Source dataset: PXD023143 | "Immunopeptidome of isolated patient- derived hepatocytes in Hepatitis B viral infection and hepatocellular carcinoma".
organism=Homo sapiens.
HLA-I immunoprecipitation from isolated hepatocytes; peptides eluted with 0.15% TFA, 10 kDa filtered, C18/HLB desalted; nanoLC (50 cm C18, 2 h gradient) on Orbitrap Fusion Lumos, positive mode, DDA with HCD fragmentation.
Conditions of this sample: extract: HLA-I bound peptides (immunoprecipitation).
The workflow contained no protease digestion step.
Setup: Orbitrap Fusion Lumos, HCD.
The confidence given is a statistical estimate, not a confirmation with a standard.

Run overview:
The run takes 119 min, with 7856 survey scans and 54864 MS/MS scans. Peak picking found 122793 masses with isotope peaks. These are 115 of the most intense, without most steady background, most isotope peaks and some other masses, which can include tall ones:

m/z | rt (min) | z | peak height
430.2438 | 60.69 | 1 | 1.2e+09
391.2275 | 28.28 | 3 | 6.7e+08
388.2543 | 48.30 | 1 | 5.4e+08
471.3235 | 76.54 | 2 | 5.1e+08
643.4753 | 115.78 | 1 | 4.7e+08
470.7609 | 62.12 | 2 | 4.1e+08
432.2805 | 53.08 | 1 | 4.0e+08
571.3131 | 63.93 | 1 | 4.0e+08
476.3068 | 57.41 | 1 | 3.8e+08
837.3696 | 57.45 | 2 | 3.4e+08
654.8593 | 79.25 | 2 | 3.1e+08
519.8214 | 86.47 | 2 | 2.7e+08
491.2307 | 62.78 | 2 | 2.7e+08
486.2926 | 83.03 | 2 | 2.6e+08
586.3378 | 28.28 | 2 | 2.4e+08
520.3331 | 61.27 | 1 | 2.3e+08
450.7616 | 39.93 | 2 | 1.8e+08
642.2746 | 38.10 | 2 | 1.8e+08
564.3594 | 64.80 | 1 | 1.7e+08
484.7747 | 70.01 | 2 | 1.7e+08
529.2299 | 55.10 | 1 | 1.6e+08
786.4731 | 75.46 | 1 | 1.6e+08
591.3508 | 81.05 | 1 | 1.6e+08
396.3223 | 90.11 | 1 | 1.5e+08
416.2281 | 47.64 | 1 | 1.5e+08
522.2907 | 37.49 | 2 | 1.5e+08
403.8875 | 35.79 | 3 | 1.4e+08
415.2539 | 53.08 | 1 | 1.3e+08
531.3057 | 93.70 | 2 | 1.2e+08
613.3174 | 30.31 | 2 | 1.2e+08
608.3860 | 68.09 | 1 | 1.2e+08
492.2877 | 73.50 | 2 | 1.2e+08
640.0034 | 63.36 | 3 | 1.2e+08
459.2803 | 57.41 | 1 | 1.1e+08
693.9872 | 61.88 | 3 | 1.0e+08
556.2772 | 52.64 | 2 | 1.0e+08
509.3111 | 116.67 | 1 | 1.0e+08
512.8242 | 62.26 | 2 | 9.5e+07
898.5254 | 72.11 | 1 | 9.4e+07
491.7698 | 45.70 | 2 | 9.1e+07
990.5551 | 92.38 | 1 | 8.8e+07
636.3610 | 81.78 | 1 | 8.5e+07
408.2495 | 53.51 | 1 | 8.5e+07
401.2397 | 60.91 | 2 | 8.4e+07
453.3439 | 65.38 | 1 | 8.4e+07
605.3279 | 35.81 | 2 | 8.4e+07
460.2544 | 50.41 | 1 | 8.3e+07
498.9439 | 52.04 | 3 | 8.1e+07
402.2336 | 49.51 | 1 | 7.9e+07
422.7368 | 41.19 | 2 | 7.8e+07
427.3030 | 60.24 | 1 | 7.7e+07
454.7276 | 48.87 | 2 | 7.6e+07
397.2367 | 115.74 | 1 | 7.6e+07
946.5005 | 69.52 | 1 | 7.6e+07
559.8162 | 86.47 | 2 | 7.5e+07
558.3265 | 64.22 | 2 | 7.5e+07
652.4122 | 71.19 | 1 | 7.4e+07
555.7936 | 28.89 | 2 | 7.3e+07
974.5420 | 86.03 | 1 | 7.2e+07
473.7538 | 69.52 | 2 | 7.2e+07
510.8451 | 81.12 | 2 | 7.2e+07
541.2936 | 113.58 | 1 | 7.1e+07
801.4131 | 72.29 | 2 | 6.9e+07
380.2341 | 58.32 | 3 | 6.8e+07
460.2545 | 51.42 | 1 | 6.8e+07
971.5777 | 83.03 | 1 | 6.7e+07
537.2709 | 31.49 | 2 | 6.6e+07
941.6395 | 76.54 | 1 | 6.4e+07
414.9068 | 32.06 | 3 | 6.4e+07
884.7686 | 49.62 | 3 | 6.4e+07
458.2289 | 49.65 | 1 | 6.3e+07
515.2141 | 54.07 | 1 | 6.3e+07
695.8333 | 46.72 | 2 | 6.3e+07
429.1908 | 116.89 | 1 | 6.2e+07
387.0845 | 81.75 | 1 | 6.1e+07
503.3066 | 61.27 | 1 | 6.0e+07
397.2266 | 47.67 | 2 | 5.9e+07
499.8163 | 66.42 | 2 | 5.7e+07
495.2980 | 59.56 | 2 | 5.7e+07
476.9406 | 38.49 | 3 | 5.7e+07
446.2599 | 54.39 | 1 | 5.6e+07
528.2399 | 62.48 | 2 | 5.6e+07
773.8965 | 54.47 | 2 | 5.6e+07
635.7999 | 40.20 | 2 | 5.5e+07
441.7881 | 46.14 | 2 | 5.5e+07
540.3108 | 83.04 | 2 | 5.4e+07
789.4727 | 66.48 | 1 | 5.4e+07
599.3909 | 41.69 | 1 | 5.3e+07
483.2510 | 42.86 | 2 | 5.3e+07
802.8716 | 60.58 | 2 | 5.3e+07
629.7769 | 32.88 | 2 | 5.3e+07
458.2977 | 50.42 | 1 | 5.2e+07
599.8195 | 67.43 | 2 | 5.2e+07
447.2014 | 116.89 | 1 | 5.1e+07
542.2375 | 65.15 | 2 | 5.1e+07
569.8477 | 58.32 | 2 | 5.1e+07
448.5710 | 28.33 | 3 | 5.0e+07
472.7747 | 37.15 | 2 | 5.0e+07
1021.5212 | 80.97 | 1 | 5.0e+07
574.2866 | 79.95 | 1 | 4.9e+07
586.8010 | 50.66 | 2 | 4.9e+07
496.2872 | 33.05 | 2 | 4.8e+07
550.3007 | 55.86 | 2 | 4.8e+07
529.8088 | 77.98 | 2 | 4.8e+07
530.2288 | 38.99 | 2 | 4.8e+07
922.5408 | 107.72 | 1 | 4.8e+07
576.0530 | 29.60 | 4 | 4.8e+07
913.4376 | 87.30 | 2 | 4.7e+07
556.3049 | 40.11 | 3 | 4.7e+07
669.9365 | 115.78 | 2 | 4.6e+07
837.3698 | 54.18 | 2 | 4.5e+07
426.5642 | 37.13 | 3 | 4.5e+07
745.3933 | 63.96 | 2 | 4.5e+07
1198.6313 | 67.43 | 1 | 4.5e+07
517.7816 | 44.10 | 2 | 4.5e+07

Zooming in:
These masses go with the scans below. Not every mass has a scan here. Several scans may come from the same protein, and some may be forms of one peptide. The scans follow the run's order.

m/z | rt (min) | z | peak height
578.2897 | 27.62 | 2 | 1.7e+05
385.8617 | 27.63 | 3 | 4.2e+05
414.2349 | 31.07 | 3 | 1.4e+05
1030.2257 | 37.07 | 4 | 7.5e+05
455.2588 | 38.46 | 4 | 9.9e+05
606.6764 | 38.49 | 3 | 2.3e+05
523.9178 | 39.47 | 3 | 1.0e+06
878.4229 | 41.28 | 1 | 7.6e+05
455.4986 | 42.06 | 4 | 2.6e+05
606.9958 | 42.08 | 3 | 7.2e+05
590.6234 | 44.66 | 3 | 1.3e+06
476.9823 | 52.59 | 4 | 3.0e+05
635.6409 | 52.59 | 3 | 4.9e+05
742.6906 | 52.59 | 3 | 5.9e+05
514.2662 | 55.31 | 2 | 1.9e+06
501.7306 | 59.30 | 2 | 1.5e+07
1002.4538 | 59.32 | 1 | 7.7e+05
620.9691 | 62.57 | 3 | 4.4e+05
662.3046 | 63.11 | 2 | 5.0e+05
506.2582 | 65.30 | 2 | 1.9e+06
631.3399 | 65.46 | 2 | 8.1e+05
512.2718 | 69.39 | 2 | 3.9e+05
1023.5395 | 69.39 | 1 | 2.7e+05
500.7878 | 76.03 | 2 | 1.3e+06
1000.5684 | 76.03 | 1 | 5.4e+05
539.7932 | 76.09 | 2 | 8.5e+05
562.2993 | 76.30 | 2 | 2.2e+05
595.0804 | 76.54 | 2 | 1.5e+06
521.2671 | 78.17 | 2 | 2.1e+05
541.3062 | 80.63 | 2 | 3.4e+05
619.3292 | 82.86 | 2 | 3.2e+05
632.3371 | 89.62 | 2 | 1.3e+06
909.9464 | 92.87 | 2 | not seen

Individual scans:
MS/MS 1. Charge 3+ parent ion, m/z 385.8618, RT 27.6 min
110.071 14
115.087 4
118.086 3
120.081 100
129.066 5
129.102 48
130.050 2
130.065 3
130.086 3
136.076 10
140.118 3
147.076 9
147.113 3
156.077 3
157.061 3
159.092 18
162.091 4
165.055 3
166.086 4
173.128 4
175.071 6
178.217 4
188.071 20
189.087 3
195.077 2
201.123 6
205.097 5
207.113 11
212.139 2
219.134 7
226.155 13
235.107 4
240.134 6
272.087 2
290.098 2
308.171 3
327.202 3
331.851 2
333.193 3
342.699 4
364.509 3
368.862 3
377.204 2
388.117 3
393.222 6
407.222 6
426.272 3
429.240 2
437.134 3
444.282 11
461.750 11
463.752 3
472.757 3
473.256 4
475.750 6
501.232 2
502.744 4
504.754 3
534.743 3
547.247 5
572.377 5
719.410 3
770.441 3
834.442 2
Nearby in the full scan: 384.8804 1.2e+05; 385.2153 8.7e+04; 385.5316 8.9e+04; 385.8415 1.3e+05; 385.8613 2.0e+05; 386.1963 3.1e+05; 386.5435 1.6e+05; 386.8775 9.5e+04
Assignments: 118.086 [y1], 219.134 [y2], 444.282 [y4], 572.377 [y5], 719.410 [y6], 834.442 [y7], 504.754 [y9++], 235.107 [b2], 201.123 [y2-H2O], 426.272 [y4-H2O], 770.441 [y7-CH4SO], 472.757 [y9-CH4SO++], 207.113 [a2], 272.087 [internal SSD-H2O], 290.098 [internal SSD], 327.202 [internal PKT], 437.134 [internal SSDM[Oxidation]], 120.081 [immonium F], 473.256 [y9-CH4SO++ M+1]
Proposed peptides: {"FSSDM[Oxidation]KPKTV": 0.99}

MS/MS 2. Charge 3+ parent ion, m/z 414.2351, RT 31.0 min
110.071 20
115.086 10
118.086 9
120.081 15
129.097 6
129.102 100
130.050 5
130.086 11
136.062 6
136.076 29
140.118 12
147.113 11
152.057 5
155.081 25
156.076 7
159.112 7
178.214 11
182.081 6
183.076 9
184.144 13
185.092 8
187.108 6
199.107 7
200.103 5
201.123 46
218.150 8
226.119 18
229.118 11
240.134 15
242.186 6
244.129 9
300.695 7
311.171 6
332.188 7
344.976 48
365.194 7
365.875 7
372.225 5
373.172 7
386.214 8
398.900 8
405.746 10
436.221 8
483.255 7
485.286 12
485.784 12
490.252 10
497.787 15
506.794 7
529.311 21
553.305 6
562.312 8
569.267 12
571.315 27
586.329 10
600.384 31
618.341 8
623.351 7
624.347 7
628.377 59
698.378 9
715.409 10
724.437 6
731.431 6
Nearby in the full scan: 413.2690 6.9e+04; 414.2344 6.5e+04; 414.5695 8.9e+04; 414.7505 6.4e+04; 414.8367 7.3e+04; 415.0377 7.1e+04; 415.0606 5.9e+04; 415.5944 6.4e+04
Assignments: 118.086 [y1], 490.252 [y4], 618.341 [y5], 731.431 [y6], 183.076 [b2], 623.351 [b6], 497.787 [b9++], 562.312 [b10++], 229.118 [y2-H2O], 485.286 [y8-H2O++], 485.784 [y8-NH3++], 553.305 [b10-H2O++], 155.081 [a2], 226.119 [a3]
Proposed peptides: {"[Gln->pyro-Glu]-QAAQKLKDKEV": 0.99}

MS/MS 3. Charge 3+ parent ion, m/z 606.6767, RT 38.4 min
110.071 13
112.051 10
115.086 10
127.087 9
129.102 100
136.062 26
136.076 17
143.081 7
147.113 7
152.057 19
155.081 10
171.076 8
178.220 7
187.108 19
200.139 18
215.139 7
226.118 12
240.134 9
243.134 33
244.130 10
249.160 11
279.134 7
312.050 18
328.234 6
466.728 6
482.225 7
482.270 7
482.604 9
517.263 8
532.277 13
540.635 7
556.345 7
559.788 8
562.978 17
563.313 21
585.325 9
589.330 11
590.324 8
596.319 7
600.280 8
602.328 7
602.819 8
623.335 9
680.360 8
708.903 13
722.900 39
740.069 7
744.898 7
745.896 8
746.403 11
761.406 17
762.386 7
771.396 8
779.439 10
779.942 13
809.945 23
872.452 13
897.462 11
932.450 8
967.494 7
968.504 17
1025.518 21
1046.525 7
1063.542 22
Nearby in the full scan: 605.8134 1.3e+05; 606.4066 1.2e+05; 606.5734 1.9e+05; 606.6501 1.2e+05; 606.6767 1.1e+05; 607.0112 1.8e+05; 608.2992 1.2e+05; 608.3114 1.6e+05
Assignments: 1063.542 [y9], 532.277 [y9++], 596.319 [y10++], 745.896 [y13++], 809.945 [y14++], 200.139 [b2], 328.234 [b3], 722.900 [b13++], 779.439 [b14++], 243.134 [y2-H2O], 1046.525 [y9-NH3], 110.071 [immonium H], 746.403 [y13++ M+1], 779.942 [b14++ M+1]
Proposed peptides: {"AKKAVEKPPQTEHIEL": 0.90}

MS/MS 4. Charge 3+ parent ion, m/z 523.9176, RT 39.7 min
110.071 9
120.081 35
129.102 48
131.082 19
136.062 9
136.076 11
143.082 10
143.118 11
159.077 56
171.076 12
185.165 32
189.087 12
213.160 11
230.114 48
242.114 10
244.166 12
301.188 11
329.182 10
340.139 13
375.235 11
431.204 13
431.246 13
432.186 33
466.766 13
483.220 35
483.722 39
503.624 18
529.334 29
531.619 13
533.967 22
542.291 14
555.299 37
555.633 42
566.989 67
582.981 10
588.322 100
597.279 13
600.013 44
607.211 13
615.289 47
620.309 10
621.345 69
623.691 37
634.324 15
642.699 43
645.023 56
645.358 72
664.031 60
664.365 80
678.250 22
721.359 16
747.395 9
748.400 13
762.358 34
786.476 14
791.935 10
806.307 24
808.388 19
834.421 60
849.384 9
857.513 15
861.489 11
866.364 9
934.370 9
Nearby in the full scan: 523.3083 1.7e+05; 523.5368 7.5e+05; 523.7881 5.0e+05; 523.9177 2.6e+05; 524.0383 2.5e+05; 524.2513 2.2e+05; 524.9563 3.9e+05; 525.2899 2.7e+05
Assignments: 244.166 [y2], 634.324 [y5], 721.359 [y6], 808.388 [y7], 431.204 [b3], 615.289 [b5], 762.358 [b6], 849.384 [b7], 129.102 [y1-H2O], 597.279 [b5-H2O], 120.081 [immonium F], 136.076 [immonium Y]
Proposed peptides: {"[Gln->pyro-Glu]-QYRPSFSSDM[Oxidation]KPK": 0.90}

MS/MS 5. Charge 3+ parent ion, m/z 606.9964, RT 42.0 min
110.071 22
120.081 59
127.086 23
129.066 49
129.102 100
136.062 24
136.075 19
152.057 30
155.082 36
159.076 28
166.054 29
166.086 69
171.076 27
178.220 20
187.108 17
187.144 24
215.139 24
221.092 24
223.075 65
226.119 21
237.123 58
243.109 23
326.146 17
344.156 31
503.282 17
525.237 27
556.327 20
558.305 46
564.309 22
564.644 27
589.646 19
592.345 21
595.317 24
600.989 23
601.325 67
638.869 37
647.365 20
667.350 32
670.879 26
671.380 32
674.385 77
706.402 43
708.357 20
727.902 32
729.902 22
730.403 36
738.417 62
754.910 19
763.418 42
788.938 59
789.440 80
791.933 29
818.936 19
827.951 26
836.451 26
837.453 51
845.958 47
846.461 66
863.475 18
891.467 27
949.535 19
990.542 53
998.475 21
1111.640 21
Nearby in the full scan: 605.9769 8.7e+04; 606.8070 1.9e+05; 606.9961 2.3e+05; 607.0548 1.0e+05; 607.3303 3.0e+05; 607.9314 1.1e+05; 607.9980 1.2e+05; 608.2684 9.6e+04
Assignments: 166.086 [y1], 237.123 [y2], 708.357 [y6], 836.451 [y7], 949.535 [y8], 638.869 [y11++], 674.385 [y12++], 738.417 [y13++], 788.938 [y14++], 845.958 [y15++], 564.309 [y15+++], 129.066 [b2], 243.109 [b3], 344.156 [b4], 791.933 [b15++], 729.902 [y13-NH3++], 837.453 [y15-NH3++], 326.146 [b4-H2O], 525.237 [b6-H2O], 818.936 [b16-NH3++], 600.989 [prec-H2O+++], 601.325 [prec-NH3+++], 120.081 [immonium F], 564.644 [y15+++ M+1], 730.403 [y13-NH3++ M+1], 789.440 [y14++ M+1], 846.461 [y15++ M+1]
Proposed peptides: {"GANTQAAQKLKDKEVAF": 0.99}

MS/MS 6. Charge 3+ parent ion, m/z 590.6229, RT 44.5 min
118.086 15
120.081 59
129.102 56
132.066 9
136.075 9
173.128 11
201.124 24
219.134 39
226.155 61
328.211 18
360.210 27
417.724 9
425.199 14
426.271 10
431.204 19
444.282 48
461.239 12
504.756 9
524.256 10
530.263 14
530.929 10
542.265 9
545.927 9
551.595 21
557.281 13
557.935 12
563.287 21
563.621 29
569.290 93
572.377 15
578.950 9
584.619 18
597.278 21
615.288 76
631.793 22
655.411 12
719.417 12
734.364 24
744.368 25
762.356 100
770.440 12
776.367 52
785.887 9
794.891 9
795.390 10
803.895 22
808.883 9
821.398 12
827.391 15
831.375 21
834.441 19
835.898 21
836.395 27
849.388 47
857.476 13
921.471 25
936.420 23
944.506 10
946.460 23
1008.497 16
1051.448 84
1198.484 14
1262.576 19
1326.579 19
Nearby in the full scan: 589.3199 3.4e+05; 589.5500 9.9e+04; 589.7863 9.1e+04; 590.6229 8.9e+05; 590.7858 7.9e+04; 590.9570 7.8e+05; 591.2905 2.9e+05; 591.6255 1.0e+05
Compared with scan 4, the neutral mass is about 200.12 Da heavier. The peaks in common include that scan's b3, b5, b6 and b7. Moved by the same mass: that scan's y2 to 444.282 (y4 here), y5 to 834.441 (y7 here), y6 to 921.471 (y8 here), y7 to 1008.497 (y9 here).
Assignments: 118.086 [y1], 219.134 [y2], 444.282 [y4], 572.377 [y5], 719.417 [y6], 360.210 [y6++], 834.441 [y7], 417.724 [y7++], 921.471 [y8], 461.239 [y8++], 1008.497 [y9], 504.756 [y9++], 431.204 [b3], 615.288 [b5], 762.356 [b6], 849.388 [b7], 425.199 [b7++], 936.420 [b8], 1051.448 [b9], 1198.484 [b10], 1326.579 [b11], 776.367 [b13++], 201.124 [y2-H2O], 426.271 [y4-H2O], 655.411 [y6-CH4SO], 328.211 [y6-CH4SO++], 770.440 [y7-CH4SO], 857.476 [y8-CH4SO], 944.506 [y9-CH4SO], 569.290 [y10-H2O++], 821.398 [y14-NH3++], 597.278 [b5-H2O], 831.375 [b7-H2O], 1262.576 [b11-CH4SO], 734.364 [a6], 584.619 [prec-H2O+++], 226.155 [internal KP], 120.081 [immonium F], 136.075 [immonium Y]
Proposed peptides: {"[Gln->pyro-Glu]-QYRPSFSSDM[Oxidation]KPKTV": 0.99}

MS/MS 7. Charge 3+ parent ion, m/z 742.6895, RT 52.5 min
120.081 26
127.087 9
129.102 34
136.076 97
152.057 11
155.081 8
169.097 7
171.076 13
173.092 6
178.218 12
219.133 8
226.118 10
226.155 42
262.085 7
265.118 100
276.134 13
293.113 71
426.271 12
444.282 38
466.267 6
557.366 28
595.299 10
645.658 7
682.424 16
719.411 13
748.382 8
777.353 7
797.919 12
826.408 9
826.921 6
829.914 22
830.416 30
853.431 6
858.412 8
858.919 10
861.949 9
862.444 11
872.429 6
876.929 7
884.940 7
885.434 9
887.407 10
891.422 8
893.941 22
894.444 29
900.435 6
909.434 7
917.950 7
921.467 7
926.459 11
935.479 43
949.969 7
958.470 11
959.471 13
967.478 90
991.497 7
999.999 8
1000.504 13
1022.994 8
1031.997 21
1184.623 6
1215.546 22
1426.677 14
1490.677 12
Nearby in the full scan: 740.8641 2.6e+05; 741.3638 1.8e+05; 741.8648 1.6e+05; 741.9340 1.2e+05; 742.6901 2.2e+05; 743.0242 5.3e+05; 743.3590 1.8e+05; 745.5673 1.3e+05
Relative to scan 1, this peptide measures about 1070.48 Da heavier. Shared peaks include that scan's y2, y4 and y6.
Assignments: 219.133 [y2], 444.282 [y4], 719.411 [y6], 921.467 [y8], 748.382 [y13++], 829.914 [y14++], 893.941 [y15++], 967.478 [y16++], 1031.997 [y17++], 293.113 [b2], 887.407 [b6], 426.271 [y4-H2O], 797.919 [y14-CH4SO++], 861.949 [y15-CH4SO++], 884.940 [y15-H2O++], 885.434 [y15-NH3++], 935.479 [y16-CH4SO++], 958.470 [y16-H2O++], 999.999 [y17-CH4SO++], 1022.994 [y17-H2O++], 265.118 [a2], 226.155 [internal KP], 276.134 [internal FQ], 595.299 [internal FQYR], 120.081 [immonium F], 136.076 [immonium Y], 830.416 [y14++ M+1], 862.444 [y15-CH4SO++ M+1], 894.444 [y15++ M+1], 1000.504 [y17-CH4SO++ M+1]
Proposed peptides: {"YEFQYRPSFSSDM[Oxidation]KPKTV": 0.99}

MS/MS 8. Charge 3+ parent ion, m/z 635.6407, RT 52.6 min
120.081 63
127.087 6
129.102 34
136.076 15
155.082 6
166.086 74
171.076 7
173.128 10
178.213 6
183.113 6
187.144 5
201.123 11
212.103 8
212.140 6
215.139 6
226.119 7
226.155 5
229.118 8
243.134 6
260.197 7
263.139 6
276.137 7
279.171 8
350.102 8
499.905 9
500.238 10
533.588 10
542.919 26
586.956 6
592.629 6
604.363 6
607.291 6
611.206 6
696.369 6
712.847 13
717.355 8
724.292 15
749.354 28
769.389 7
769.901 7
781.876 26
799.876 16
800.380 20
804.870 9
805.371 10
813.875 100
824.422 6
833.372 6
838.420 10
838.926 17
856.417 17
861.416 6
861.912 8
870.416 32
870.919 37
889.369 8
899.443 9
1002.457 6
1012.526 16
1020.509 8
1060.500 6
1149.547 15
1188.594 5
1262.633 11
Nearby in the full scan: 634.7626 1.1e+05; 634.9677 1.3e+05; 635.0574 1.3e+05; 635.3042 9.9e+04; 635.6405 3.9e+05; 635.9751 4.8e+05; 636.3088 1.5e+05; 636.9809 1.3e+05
Assignments: 166.086 [y1], 279.171 [y2], 889.369 [y8], 1002.457 [y9], 350.102 [b3], 1188.594 [b11], 749.354 [b14++], 813.875 [b15++], 870.416 [b16++], 769.901 [y14-NH3++], 804.870 [b15-H2O++], 861.416 [b16-H2O++], 861.912 [b16-NH3++], 173.128 [internal TV-CO], 183.113 [internal TV-H2O], 201.123 [internal TV], 215.139 [internal EL-CO], 226.155 [internal KP], 243.134 [internal EL], 276.137 [internal M[Oxidation]K], 120.081 [immonium F], 805.371 [b15-H2O++ M+1], 870.919 [b16++ M+1]
Proposed peptides: {"SDM[Oxidation]KPKTVIGDHGDELF": 0.90}

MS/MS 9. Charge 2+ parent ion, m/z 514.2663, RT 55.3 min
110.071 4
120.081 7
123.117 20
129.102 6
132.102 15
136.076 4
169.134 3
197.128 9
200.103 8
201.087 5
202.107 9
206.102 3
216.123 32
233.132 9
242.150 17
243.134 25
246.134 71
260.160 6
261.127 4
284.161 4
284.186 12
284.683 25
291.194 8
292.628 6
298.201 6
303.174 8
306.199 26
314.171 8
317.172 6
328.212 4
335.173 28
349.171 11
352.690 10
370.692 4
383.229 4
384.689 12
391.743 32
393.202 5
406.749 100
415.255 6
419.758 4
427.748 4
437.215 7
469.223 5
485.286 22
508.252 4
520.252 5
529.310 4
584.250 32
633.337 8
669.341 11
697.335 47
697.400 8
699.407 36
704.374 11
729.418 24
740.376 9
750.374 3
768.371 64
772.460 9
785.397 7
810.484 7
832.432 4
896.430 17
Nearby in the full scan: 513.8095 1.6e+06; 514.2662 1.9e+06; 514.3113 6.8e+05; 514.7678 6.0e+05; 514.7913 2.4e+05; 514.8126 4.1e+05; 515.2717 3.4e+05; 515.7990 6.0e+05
Assignments: 132.102 [y1], 260.160 [y2], 261.127 [b2], 469.223 [b4], 584.250 [b5], 292.628 [b5++], 697.335 [b6], 349.171 [b6++], 768.371 [b7], 384.689 [b7++], 896.430 [b8], 242.150 [y2-H2O], 243.134 [y2-NH3], 314.171 [y3-NH3], 197.128 [b2-CH4SO], 520.252 [b5-CH4SO], 633.337 [b6-CH4SO], 704.374 [b7-CH4SO], 832.432 [b8-CH4SO], 233.132 [a2], 669.341 [a6], 740.376 [a7], 437.215 [internal LAHD], 110.071 [immonium H]
Proposed peptides: {"M[Oxidation]LAHDIAQL": 0.99}

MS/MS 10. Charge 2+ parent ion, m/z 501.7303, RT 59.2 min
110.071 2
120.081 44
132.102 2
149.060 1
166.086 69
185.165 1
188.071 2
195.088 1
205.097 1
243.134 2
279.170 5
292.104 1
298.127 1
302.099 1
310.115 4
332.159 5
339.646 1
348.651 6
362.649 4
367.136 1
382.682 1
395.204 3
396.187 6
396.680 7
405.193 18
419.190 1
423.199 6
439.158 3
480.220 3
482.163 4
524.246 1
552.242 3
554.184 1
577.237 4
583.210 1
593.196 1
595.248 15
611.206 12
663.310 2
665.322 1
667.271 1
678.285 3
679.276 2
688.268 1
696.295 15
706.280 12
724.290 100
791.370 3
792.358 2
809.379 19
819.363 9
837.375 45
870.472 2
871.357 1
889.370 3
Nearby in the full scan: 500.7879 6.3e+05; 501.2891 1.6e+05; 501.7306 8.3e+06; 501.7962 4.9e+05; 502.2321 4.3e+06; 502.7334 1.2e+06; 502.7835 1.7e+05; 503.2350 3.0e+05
Compared with scan 8, the neutral mass is about 902.45 Da lighter. Recurring here: scan 8's y1, y2 and y8. Moved by the same mass, divided by the ion's charge: scan 8's b14++ to 298.127 (b6++ here), b15++ to 362.649 (b7++ here), b16++ to 419.190 (b8++ here).
Assignments: 166.086 [y1], 279.170 [y2], 889.370 [y8], 423.199 [b4], 480.220 [b5], 595.248 [b6], 298.127 [b6++], 724.290 [b7], 362.649 [b7++], 837.375 [b8], 419.190 [b8++], 871.357 [y8-H2O], 405.193 [b4-H2O], 577.237 [b6-H2O], 706.280 [b7-H2O], 819.363 [b8-H2O], 395.204 [a4], 696.295 [a7], 809.379 [a8], 195.088 [internal HG], 243.134 [internal EL], 302.099 [internal GDE], 310.115 [internal GDH], 367.136 [internal GDHG], 439.158 [internal HGDE], 110.071 [immonium H], 120.081 [immonium F]
Proposed peptides: {"IGDHGDELF": 0.99}

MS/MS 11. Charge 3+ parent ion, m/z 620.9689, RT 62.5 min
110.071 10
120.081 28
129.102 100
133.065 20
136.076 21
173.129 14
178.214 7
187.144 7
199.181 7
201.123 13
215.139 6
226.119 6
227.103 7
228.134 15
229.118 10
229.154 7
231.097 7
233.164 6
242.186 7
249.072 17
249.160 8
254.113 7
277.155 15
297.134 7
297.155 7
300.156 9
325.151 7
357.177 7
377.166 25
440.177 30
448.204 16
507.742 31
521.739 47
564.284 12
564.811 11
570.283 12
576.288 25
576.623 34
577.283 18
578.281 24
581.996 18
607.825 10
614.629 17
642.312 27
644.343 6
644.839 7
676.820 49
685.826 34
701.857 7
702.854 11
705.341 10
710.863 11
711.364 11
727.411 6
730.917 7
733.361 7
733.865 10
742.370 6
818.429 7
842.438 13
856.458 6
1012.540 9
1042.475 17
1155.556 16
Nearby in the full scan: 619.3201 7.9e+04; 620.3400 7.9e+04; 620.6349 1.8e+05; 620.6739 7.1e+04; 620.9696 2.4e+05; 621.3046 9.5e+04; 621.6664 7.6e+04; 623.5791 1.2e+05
Assignments: no ion series assigned
Proposed peptides: unidentified

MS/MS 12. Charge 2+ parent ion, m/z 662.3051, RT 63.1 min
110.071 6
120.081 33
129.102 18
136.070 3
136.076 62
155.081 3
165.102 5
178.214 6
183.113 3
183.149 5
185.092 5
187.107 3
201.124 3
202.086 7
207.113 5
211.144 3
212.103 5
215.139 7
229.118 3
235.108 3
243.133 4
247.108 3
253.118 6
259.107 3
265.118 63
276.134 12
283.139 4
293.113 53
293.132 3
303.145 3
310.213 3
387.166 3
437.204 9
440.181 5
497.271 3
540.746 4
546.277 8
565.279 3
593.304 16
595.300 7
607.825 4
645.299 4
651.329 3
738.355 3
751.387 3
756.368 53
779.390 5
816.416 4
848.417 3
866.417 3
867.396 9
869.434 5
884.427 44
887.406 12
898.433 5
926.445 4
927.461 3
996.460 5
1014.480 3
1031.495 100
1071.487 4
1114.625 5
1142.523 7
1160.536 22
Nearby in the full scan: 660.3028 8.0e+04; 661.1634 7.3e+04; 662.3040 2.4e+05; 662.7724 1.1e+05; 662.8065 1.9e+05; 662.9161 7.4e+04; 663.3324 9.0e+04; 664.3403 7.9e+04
Assignments: 253.118 [y2], 437.204 [y4], 593.304 [y5], 756.368 [y6], 884.427 [y7], 1031.495 [y8], 1160.536 [y9], 293.113 [b2], 440.181 [b3], 887.406 [b6], 1071.487 [b8], 235.108 [y2-H2O], 738.355 [y6-H2O], 866.417 [y7-H2O], 867.396 [y7-NH3], 1142.523 [y9-H2O], 265.118 [a2], 185.092 [internal PS], 276.134 [internal FQ], 595.300 [internal FQYR], 120.081 [immonium F], 136.076 [immonium Y]
Proposed peptides: {"YEFQYRPSFS": 0.99}

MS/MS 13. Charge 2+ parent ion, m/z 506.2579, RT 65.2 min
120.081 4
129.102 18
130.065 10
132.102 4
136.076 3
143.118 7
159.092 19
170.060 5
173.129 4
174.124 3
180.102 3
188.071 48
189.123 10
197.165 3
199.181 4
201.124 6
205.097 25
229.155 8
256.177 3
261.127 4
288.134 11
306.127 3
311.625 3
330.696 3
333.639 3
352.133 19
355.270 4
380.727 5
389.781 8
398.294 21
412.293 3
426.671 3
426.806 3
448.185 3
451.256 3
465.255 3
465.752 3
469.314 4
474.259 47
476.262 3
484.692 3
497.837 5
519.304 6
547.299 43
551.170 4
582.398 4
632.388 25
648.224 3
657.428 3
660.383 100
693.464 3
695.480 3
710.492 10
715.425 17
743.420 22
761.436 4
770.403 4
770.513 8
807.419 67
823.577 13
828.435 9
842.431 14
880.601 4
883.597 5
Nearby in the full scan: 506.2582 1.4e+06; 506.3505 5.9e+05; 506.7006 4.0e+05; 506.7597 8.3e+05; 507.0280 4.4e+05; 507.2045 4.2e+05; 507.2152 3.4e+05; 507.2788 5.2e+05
Assignments: 205.097 [y1], 352.133 [y2], 256.177 [b2], 476.262 [b4], 547.299 [b5], 660.383 [b6], 330.696 [b6++], 807.419 [b7], 288.134 [y2-CH4SO], 743.420 [b7-CH4SO], 519.304 [a5], 632.388 [a6], 474.259 [prec-CH4SO++], 136.076 [immonium Y], 159.092 [immonium W]
Proposed peptides: {"RVYGALM[Oxidation]W": 0.99}

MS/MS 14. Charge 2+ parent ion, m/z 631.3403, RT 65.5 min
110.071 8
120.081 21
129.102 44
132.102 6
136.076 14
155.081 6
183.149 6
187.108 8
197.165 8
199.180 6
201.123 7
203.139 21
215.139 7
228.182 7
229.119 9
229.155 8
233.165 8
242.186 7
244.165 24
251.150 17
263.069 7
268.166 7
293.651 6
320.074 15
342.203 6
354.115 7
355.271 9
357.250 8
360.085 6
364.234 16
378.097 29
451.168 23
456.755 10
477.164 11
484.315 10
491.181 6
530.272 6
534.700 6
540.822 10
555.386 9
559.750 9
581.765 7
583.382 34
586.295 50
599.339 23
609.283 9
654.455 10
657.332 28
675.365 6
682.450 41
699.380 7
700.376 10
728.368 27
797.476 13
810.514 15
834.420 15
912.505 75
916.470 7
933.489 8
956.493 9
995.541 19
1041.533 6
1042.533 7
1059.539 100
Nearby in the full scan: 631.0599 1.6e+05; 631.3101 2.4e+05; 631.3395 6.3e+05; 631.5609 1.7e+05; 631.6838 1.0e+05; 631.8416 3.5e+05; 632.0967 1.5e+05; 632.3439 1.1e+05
Assignments: 203.139 [y2], 242.186 [b2], 355.271 [b3], 484.315 [b4], 583.382 [b5], 682.450 [b6], 797.476 [b7], 912.505 [b8], 456.755 [b8++], 1059.539 [b9], 530.272 [b9++], 956.493 [y9-CH4SO], 995.541 [b9-CH4SO], 1041.533 [b9-H2O], 555.386 [a5], 654.455 [a6], 599.339 [prec-CH4SO++], 342.203 [internal LEV], 378.097 [internal DDM[Oxidation]], 477.164 [internal VDDM[Oxidation]], 491.181 [internal DDM[Oxidation]L], 1042.533 [b9-H2O M+1]
Proposed peptides: {"KLLEVVDDM[Oxidation]LA": 0.99}

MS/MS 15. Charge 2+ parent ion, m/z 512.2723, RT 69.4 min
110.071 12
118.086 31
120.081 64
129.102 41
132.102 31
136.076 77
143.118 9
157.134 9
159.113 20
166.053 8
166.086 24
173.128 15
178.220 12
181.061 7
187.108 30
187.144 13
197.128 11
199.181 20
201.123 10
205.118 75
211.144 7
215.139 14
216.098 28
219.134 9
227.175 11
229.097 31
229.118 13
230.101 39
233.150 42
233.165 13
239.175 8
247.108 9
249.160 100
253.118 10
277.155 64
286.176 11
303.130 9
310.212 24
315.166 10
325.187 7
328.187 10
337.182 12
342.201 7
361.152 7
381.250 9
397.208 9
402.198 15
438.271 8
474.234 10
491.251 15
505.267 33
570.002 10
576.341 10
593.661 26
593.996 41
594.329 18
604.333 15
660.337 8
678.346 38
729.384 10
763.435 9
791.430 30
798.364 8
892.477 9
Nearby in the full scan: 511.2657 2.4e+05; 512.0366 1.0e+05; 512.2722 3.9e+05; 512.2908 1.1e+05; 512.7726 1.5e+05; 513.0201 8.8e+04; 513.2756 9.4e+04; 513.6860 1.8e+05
Assignments: 118.086 [y1], 205.118 [y2], 277.155 [b2], 505.267 [b4], 604.333 [b5], 187.108 [y2-H2O], 315.166 [y3-H2O], 402.198 [y4-H2O], 729.384 [y7-H2O], 249.160 [a2], 576.341 [a5], 303.130 [internal SQS], 328.187 [internal IDV], 342.201 [internal IID], 136.076 [immonium Y]
Proposed peptides: {"YIIDVSQSV": 0.99}

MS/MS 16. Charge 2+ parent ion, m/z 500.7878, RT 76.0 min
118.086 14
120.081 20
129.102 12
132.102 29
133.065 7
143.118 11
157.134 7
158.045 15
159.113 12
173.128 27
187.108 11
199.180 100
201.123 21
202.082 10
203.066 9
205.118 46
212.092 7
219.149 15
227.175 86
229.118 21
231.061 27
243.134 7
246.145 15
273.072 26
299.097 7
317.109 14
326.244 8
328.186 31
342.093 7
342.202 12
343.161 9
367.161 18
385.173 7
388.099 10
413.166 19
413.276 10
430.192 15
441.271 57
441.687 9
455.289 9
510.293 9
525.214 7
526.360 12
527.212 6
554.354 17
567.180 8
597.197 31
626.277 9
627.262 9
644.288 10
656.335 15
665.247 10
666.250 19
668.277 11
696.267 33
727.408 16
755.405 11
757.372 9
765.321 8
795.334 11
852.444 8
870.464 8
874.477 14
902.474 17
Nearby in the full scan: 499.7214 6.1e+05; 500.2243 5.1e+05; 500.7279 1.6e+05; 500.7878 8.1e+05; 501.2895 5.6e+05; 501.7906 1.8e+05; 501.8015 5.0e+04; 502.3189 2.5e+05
Assignments: 132.102 [y1], 246.145 [y2], 227.175 [b2], 326.244 [b3], 441.271 [b4], 554.354 [b5], 229.118 [y2-NH3], 343.161 [y3-NH3], 430.192 [y4-NH3], 757.372 [y7-NH3], 870.464 [y8-NH3], 852.444 [b8-NH3], 199.180 [a2], 413.276 [a4], 526.360 [a5], 328.186 [internal LVD]
Proposed peptides: {"ILVDISNNL": 0.99}

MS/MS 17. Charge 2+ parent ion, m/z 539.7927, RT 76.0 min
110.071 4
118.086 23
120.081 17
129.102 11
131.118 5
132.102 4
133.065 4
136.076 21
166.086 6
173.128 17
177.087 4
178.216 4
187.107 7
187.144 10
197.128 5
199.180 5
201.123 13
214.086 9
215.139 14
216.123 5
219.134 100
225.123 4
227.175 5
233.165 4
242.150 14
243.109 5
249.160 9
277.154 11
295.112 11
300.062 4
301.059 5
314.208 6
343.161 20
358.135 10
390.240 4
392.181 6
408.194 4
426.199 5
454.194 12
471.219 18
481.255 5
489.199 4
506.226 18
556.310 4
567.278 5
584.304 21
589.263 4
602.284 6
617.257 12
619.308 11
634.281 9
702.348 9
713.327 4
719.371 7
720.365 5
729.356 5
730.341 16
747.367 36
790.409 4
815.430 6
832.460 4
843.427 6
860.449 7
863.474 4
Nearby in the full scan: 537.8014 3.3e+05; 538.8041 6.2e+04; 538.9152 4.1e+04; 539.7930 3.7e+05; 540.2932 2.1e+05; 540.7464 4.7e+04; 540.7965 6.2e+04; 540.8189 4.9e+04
Assignments: 118.086 [y1], 219.134 [y2], 242.150 [b2], 471.219 [b4], 584.304 [b5], 747.367 [b6], 860.449 [b7], 201.123 [y2-H2O], 314.208 [y3-H2O], 225.123 [b2-NH3], 454.194 [b4-NH3], 567.278 [b5-NH3], 729.356 [b6-H2O], 730.341 [b6-NH3], 843.427 [b7-NH3], 556.310 [a5], 719.371 [a6], 832.460 [a7], 187.144 [internal IT-CO], 197.128 [internal IT-H2O], 215.139 [internal IT], 243.109 [internal QN], 249.160 [internal LY-CO], 277.154 [internal LY], 343.161 [internal NDL], 358.135 [internal QND], 390.240 [internal LYI], 392.181 [internal DLY], 506.226 [internal NDLY], 136.076 [immonium Y]
Proposed peptides: {"LQNDLYITV": 0.98}

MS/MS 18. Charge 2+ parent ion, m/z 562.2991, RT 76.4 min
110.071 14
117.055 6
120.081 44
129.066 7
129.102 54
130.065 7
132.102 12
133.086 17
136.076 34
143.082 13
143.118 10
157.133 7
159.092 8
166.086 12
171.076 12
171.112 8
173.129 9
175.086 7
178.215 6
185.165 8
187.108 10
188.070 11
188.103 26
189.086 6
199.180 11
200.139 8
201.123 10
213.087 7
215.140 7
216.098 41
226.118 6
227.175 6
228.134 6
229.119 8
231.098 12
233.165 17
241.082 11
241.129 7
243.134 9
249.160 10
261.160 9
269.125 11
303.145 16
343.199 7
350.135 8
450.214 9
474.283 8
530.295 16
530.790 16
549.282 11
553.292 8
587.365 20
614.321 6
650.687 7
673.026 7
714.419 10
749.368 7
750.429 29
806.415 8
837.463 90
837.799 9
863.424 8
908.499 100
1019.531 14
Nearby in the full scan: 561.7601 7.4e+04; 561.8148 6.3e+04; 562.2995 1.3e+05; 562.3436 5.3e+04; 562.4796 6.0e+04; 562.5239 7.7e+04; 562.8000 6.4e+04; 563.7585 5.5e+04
Assignments: 474.283 [y3], 587.365 [y4], 750.429 [y5], 837.463 [y6], 908.499 [y7], 216.098 [b2], 806.415 [b7], 269.125 [b3-H2O], 188.103 [a2], 553.292 [prec-H2O++], 136.076 [immonium Y], 159.092 [immonium W]
Proposed peptides: {"NTASYLRLW": 0.99}

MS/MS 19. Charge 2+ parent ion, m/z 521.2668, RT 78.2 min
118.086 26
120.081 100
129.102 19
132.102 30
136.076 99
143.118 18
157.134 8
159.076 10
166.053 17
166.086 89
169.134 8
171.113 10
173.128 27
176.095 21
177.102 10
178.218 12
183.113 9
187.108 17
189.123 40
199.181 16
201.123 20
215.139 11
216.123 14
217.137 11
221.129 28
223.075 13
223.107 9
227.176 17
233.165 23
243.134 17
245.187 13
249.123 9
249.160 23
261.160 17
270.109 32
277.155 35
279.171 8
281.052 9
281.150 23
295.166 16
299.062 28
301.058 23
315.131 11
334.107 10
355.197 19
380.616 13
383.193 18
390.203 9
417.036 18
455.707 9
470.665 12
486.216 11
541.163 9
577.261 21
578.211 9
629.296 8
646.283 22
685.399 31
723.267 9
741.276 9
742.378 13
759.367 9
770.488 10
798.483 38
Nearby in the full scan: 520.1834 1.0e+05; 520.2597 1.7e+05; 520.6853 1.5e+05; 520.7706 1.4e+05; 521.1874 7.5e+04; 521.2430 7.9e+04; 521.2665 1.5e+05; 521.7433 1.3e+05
Assignments: 166.086 [y1], 279.171 [y2], 577.261 [b5], 261.160 [y2-H2O], 315.131 [internal DQA], 120.081 [immonium F], 136.076 [immonium Y]
Proposed peptides: {"VYDQAVSIF": 0.50, "something unlisted": 0.50}

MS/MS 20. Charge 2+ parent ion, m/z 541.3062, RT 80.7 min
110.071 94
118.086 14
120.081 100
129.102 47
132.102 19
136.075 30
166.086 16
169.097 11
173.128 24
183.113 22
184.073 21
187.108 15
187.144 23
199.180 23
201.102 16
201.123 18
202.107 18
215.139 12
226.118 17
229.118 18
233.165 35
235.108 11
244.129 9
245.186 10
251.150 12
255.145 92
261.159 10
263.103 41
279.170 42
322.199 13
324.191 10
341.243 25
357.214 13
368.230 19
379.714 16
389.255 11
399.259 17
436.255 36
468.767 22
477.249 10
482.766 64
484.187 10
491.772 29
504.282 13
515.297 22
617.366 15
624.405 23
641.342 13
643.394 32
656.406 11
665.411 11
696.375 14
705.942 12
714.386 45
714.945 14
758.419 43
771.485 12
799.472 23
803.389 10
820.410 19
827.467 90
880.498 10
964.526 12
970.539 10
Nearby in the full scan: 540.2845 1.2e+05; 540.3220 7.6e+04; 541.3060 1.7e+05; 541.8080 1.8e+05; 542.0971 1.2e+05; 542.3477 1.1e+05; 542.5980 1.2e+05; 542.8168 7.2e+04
Assignments: 118.086 [y1], 255.145 [y2], 368.230 [y3], 515.297 [y4], 643.394 [y5], 322.199 [y5++], 758.419 [y6], 379.714 [y6++], 436.255 [y7++], 324.191 [b3], 714.386 [b6], 827.467 [b7], 964.526 [b8], 482.766 [b8++], 696.375 [b6-H2O], 183.113 [a2], 799.472 [a7], 201.123 [internal LD-CO], 229.118 [internal LD], 233.165 [internal FI-CO], 244.129 [internal DK], 251.150 [internal IH], 261.159 [internal FI], 357.214 [internal LDK], 389.255 [internal KFI], 504.282 [internal LDKF], 110.071 [immonium H], 120.081 [immonium F]
Proposed peptides: {"[Gln->pyro-Glu]-QVLDKFIHV": 0.99}

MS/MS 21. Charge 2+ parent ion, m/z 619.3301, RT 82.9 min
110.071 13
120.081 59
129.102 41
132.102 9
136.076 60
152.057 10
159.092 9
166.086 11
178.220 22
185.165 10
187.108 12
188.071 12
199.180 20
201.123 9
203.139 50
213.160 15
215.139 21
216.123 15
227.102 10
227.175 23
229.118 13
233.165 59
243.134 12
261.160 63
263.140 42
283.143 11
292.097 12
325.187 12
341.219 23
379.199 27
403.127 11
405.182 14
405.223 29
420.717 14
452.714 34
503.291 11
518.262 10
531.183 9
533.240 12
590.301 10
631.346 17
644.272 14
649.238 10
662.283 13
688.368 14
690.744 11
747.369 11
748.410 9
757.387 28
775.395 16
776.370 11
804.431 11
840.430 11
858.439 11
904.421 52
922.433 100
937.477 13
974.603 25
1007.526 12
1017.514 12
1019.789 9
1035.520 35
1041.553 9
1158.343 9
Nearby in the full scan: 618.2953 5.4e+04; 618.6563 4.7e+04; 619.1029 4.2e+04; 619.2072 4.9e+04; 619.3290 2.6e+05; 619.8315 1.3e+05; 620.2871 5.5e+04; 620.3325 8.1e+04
Assignments: 203.139 [y2], 261.160 [b2], 503.291 [b4], 631.346 [b5], 688.368 [b6], 775.395 [b7], 922.433 [b8], 1035.520 [b9], 757.387 [b7-H2O], 858.439 [b8-CH4SO], 904.421 [b8-H2O], 1017.514 [b9-H2O], 233.165 [a2], 1007.526 [a9], 292.097 [internal GSM[Oxidation]], 405.182 [internal GSM[Oxidation]I], 120.081 [immonium F]
Proposed peptides: {"FLLEQGSM[Oxidation]ILA": 0.99}

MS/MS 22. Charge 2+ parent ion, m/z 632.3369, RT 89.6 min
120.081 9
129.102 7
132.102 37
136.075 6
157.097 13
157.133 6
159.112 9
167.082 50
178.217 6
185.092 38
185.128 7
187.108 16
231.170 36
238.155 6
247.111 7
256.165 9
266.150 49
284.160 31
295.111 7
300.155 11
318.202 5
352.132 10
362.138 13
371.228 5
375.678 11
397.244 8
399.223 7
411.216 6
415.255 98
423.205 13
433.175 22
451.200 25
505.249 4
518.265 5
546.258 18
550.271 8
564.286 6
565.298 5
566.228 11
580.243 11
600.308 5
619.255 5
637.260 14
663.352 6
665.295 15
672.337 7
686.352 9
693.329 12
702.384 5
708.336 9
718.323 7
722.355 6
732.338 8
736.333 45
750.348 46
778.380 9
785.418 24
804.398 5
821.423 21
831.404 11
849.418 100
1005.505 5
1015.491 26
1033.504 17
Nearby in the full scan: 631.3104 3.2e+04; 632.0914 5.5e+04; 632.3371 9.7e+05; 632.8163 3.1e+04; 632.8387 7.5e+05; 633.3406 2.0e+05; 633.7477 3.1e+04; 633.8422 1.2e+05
Assignments: 132.102 [y1], 231.170 [y2], 318.202 [y3], 415.255 [y4], 185.128 [b2], 300.155 [b3], 399.223 [b4], 546.258 [b5], 693.329 [b6], 750.348 [b7], 849.418 [b8], 1033.504 [b10], 397.244 [y4-H2O], 686.352 [b7-CH4SO], 732.338 [b7-H2O], 785.418 [b8-CH4SO], 831.404 [b8-H2O], 1015.491 [b10-H2O], 157.133 [a2], 371.228 [a4], 518.265 [a5], 722.355 [a7], 821.423 [a8], 1005.505 [a10], 129.102 [internal GV-CO], 157.097 [internal GV], 159.112 [internal SV-CO], 167.082 [internal PS-H2O], 185.092 [internal PS], 187.108 [internal SV], 247.111 [internal VM[Oxidation]], 266.150 [internal VPS-H2O], 284.160 [internal VPS], 295.111 [internal M[Oxidation]F], 352.132 [internal M[Oxidation]FG], 362.138 [internal DVM[Oxidation]], 433.175 [internal ADVM[Oxidation]], 451.200 [internal VM[Oxidation]FG], 120.081 [immonium F]
Proposed peptides: {"IADVM[Oxidation]FGVPSVI": 0.99}

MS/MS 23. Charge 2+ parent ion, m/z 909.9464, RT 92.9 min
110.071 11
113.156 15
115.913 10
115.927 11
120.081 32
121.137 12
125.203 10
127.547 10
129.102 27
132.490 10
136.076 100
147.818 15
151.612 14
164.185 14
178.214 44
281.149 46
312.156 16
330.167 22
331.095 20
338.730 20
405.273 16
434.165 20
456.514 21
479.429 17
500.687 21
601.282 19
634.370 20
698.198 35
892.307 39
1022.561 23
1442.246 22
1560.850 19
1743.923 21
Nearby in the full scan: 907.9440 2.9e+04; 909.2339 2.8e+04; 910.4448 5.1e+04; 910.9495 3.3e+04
Assignments: no ion series assigned
Proposed peptides: unassigned

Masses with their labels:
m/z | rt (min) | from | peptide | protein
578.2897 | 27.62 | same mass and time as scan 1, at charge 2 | FSSDM[Oxidation]KPKTV | CES1
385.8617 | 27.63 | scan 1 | FSSDM[Oxidation]KPKTV | CES1
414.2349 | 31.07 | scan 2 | [Gln->pyro-Glu]-QAAQKLKDKEV | CES1
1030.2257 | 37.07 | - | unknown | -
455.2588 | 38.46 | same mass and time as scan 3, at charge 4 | AKKAVEKPPQTEHIEL | CES1
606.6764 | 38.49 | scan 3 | AKKAVEKPPQTEHIEL | CES1
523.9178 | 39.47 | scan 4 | [Gln->pyro-Glu]-QYRPSFSSDM[Oxidation]KPK | CES1
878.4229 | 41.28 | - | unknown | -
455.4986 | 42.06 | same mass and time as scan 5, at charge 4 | GANTQAAQKLKDKEVAF | CES1
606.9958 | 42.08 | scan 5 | GANTQAAQKLKDKEVAF | CES1
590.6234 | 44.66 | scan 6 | [Gln->pyro-Glu]-QYRPSFSSDM[Oxidation]KPKTV | CES1
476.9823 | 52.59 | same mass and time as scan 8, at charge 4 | SDM[Oxidation]KPKTVIGDHGDELF | CES1
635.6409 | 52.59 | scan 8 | SDM[Oxidation]KPKTVIGDHGDELF | CES1
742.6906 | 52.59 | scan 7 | YEFQYRPSFSSDM[Oxidation]KPKTV | CES1
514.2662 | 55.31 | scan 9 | M[Oxidation]LAHDIAQL | EHD3
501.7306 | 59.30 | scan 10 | IGDHGDELF | CES1
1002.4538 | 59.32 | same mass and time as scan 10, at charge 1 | IGDHGDELF | CES1
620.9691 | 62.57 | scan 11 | unknown | -
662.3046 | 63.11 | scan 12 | YEFQYRPSFS | CES1
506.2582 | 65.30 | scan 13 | RVYGALM[Oxidation]W | EHD3 (or a close relative)
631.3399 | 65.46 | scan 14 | KLLEVVDDM[Oxidation]LA | EHD3
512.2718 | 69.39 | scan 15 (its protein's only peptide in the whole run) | YIIDVSQSV | RIOK1 (rests on one peptide)
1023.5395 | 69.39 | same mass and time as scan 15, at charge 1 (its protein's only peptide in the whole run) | YIIDVSQSV | RIOK1 (rests on one peptide)
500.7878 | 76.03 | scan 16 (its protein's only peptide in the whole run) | ILVDISNNL | STEAP4 (rests on one peptide)
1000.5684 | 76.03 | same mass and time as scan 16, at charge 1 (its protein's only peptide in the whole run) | ILVDISNNL | STEAP4 (rests on one peptide)
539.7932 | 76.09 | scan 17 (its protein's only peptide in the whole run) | LQNDLYITV | MKLN1 (rests on one peptide)
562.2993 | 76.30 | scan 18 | NTASYLRLW | ATP6V0A1 (or a close relative)
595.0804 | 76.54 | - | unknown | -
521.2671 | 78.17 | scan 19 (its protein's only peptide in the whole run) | VYDQAVSIF (only a guess) | SMAD6, if the peptide is right (rests on one peptide)
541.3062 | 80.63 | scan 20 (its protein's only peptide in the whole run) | [Gln->pyro-Glu]-QVLDKFIHV | RASGRP4 (rests on one peptide)
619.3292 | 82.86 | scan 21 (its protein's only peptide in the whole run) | FLLEQGSM[Oxidation]ILA | CCDC51 (rests on one peptide)
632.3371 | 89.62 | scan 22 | IADVM[Oxidation]FGVPSVI | CES1
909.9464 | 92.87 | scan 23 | unknown | -

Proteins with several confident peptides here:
- Scans 1, 2, 3, 4, 5, 6, 7, 8, 10, 12 and 22: 11 peptides of Liver carboxylesterase 1 (CES1, P23141). These scans cover residues 421-432, 447-473, 530-546 and 552-567 of its 567 residues.
- Scans 9, 13 and 14: 3 peptides of EH domain-containing protein 3 (EHD3, Q9NZN3). These scans cover residues 231-238 and 377-393 of its 535 residues. 1 of the peptides could also come from a close relative.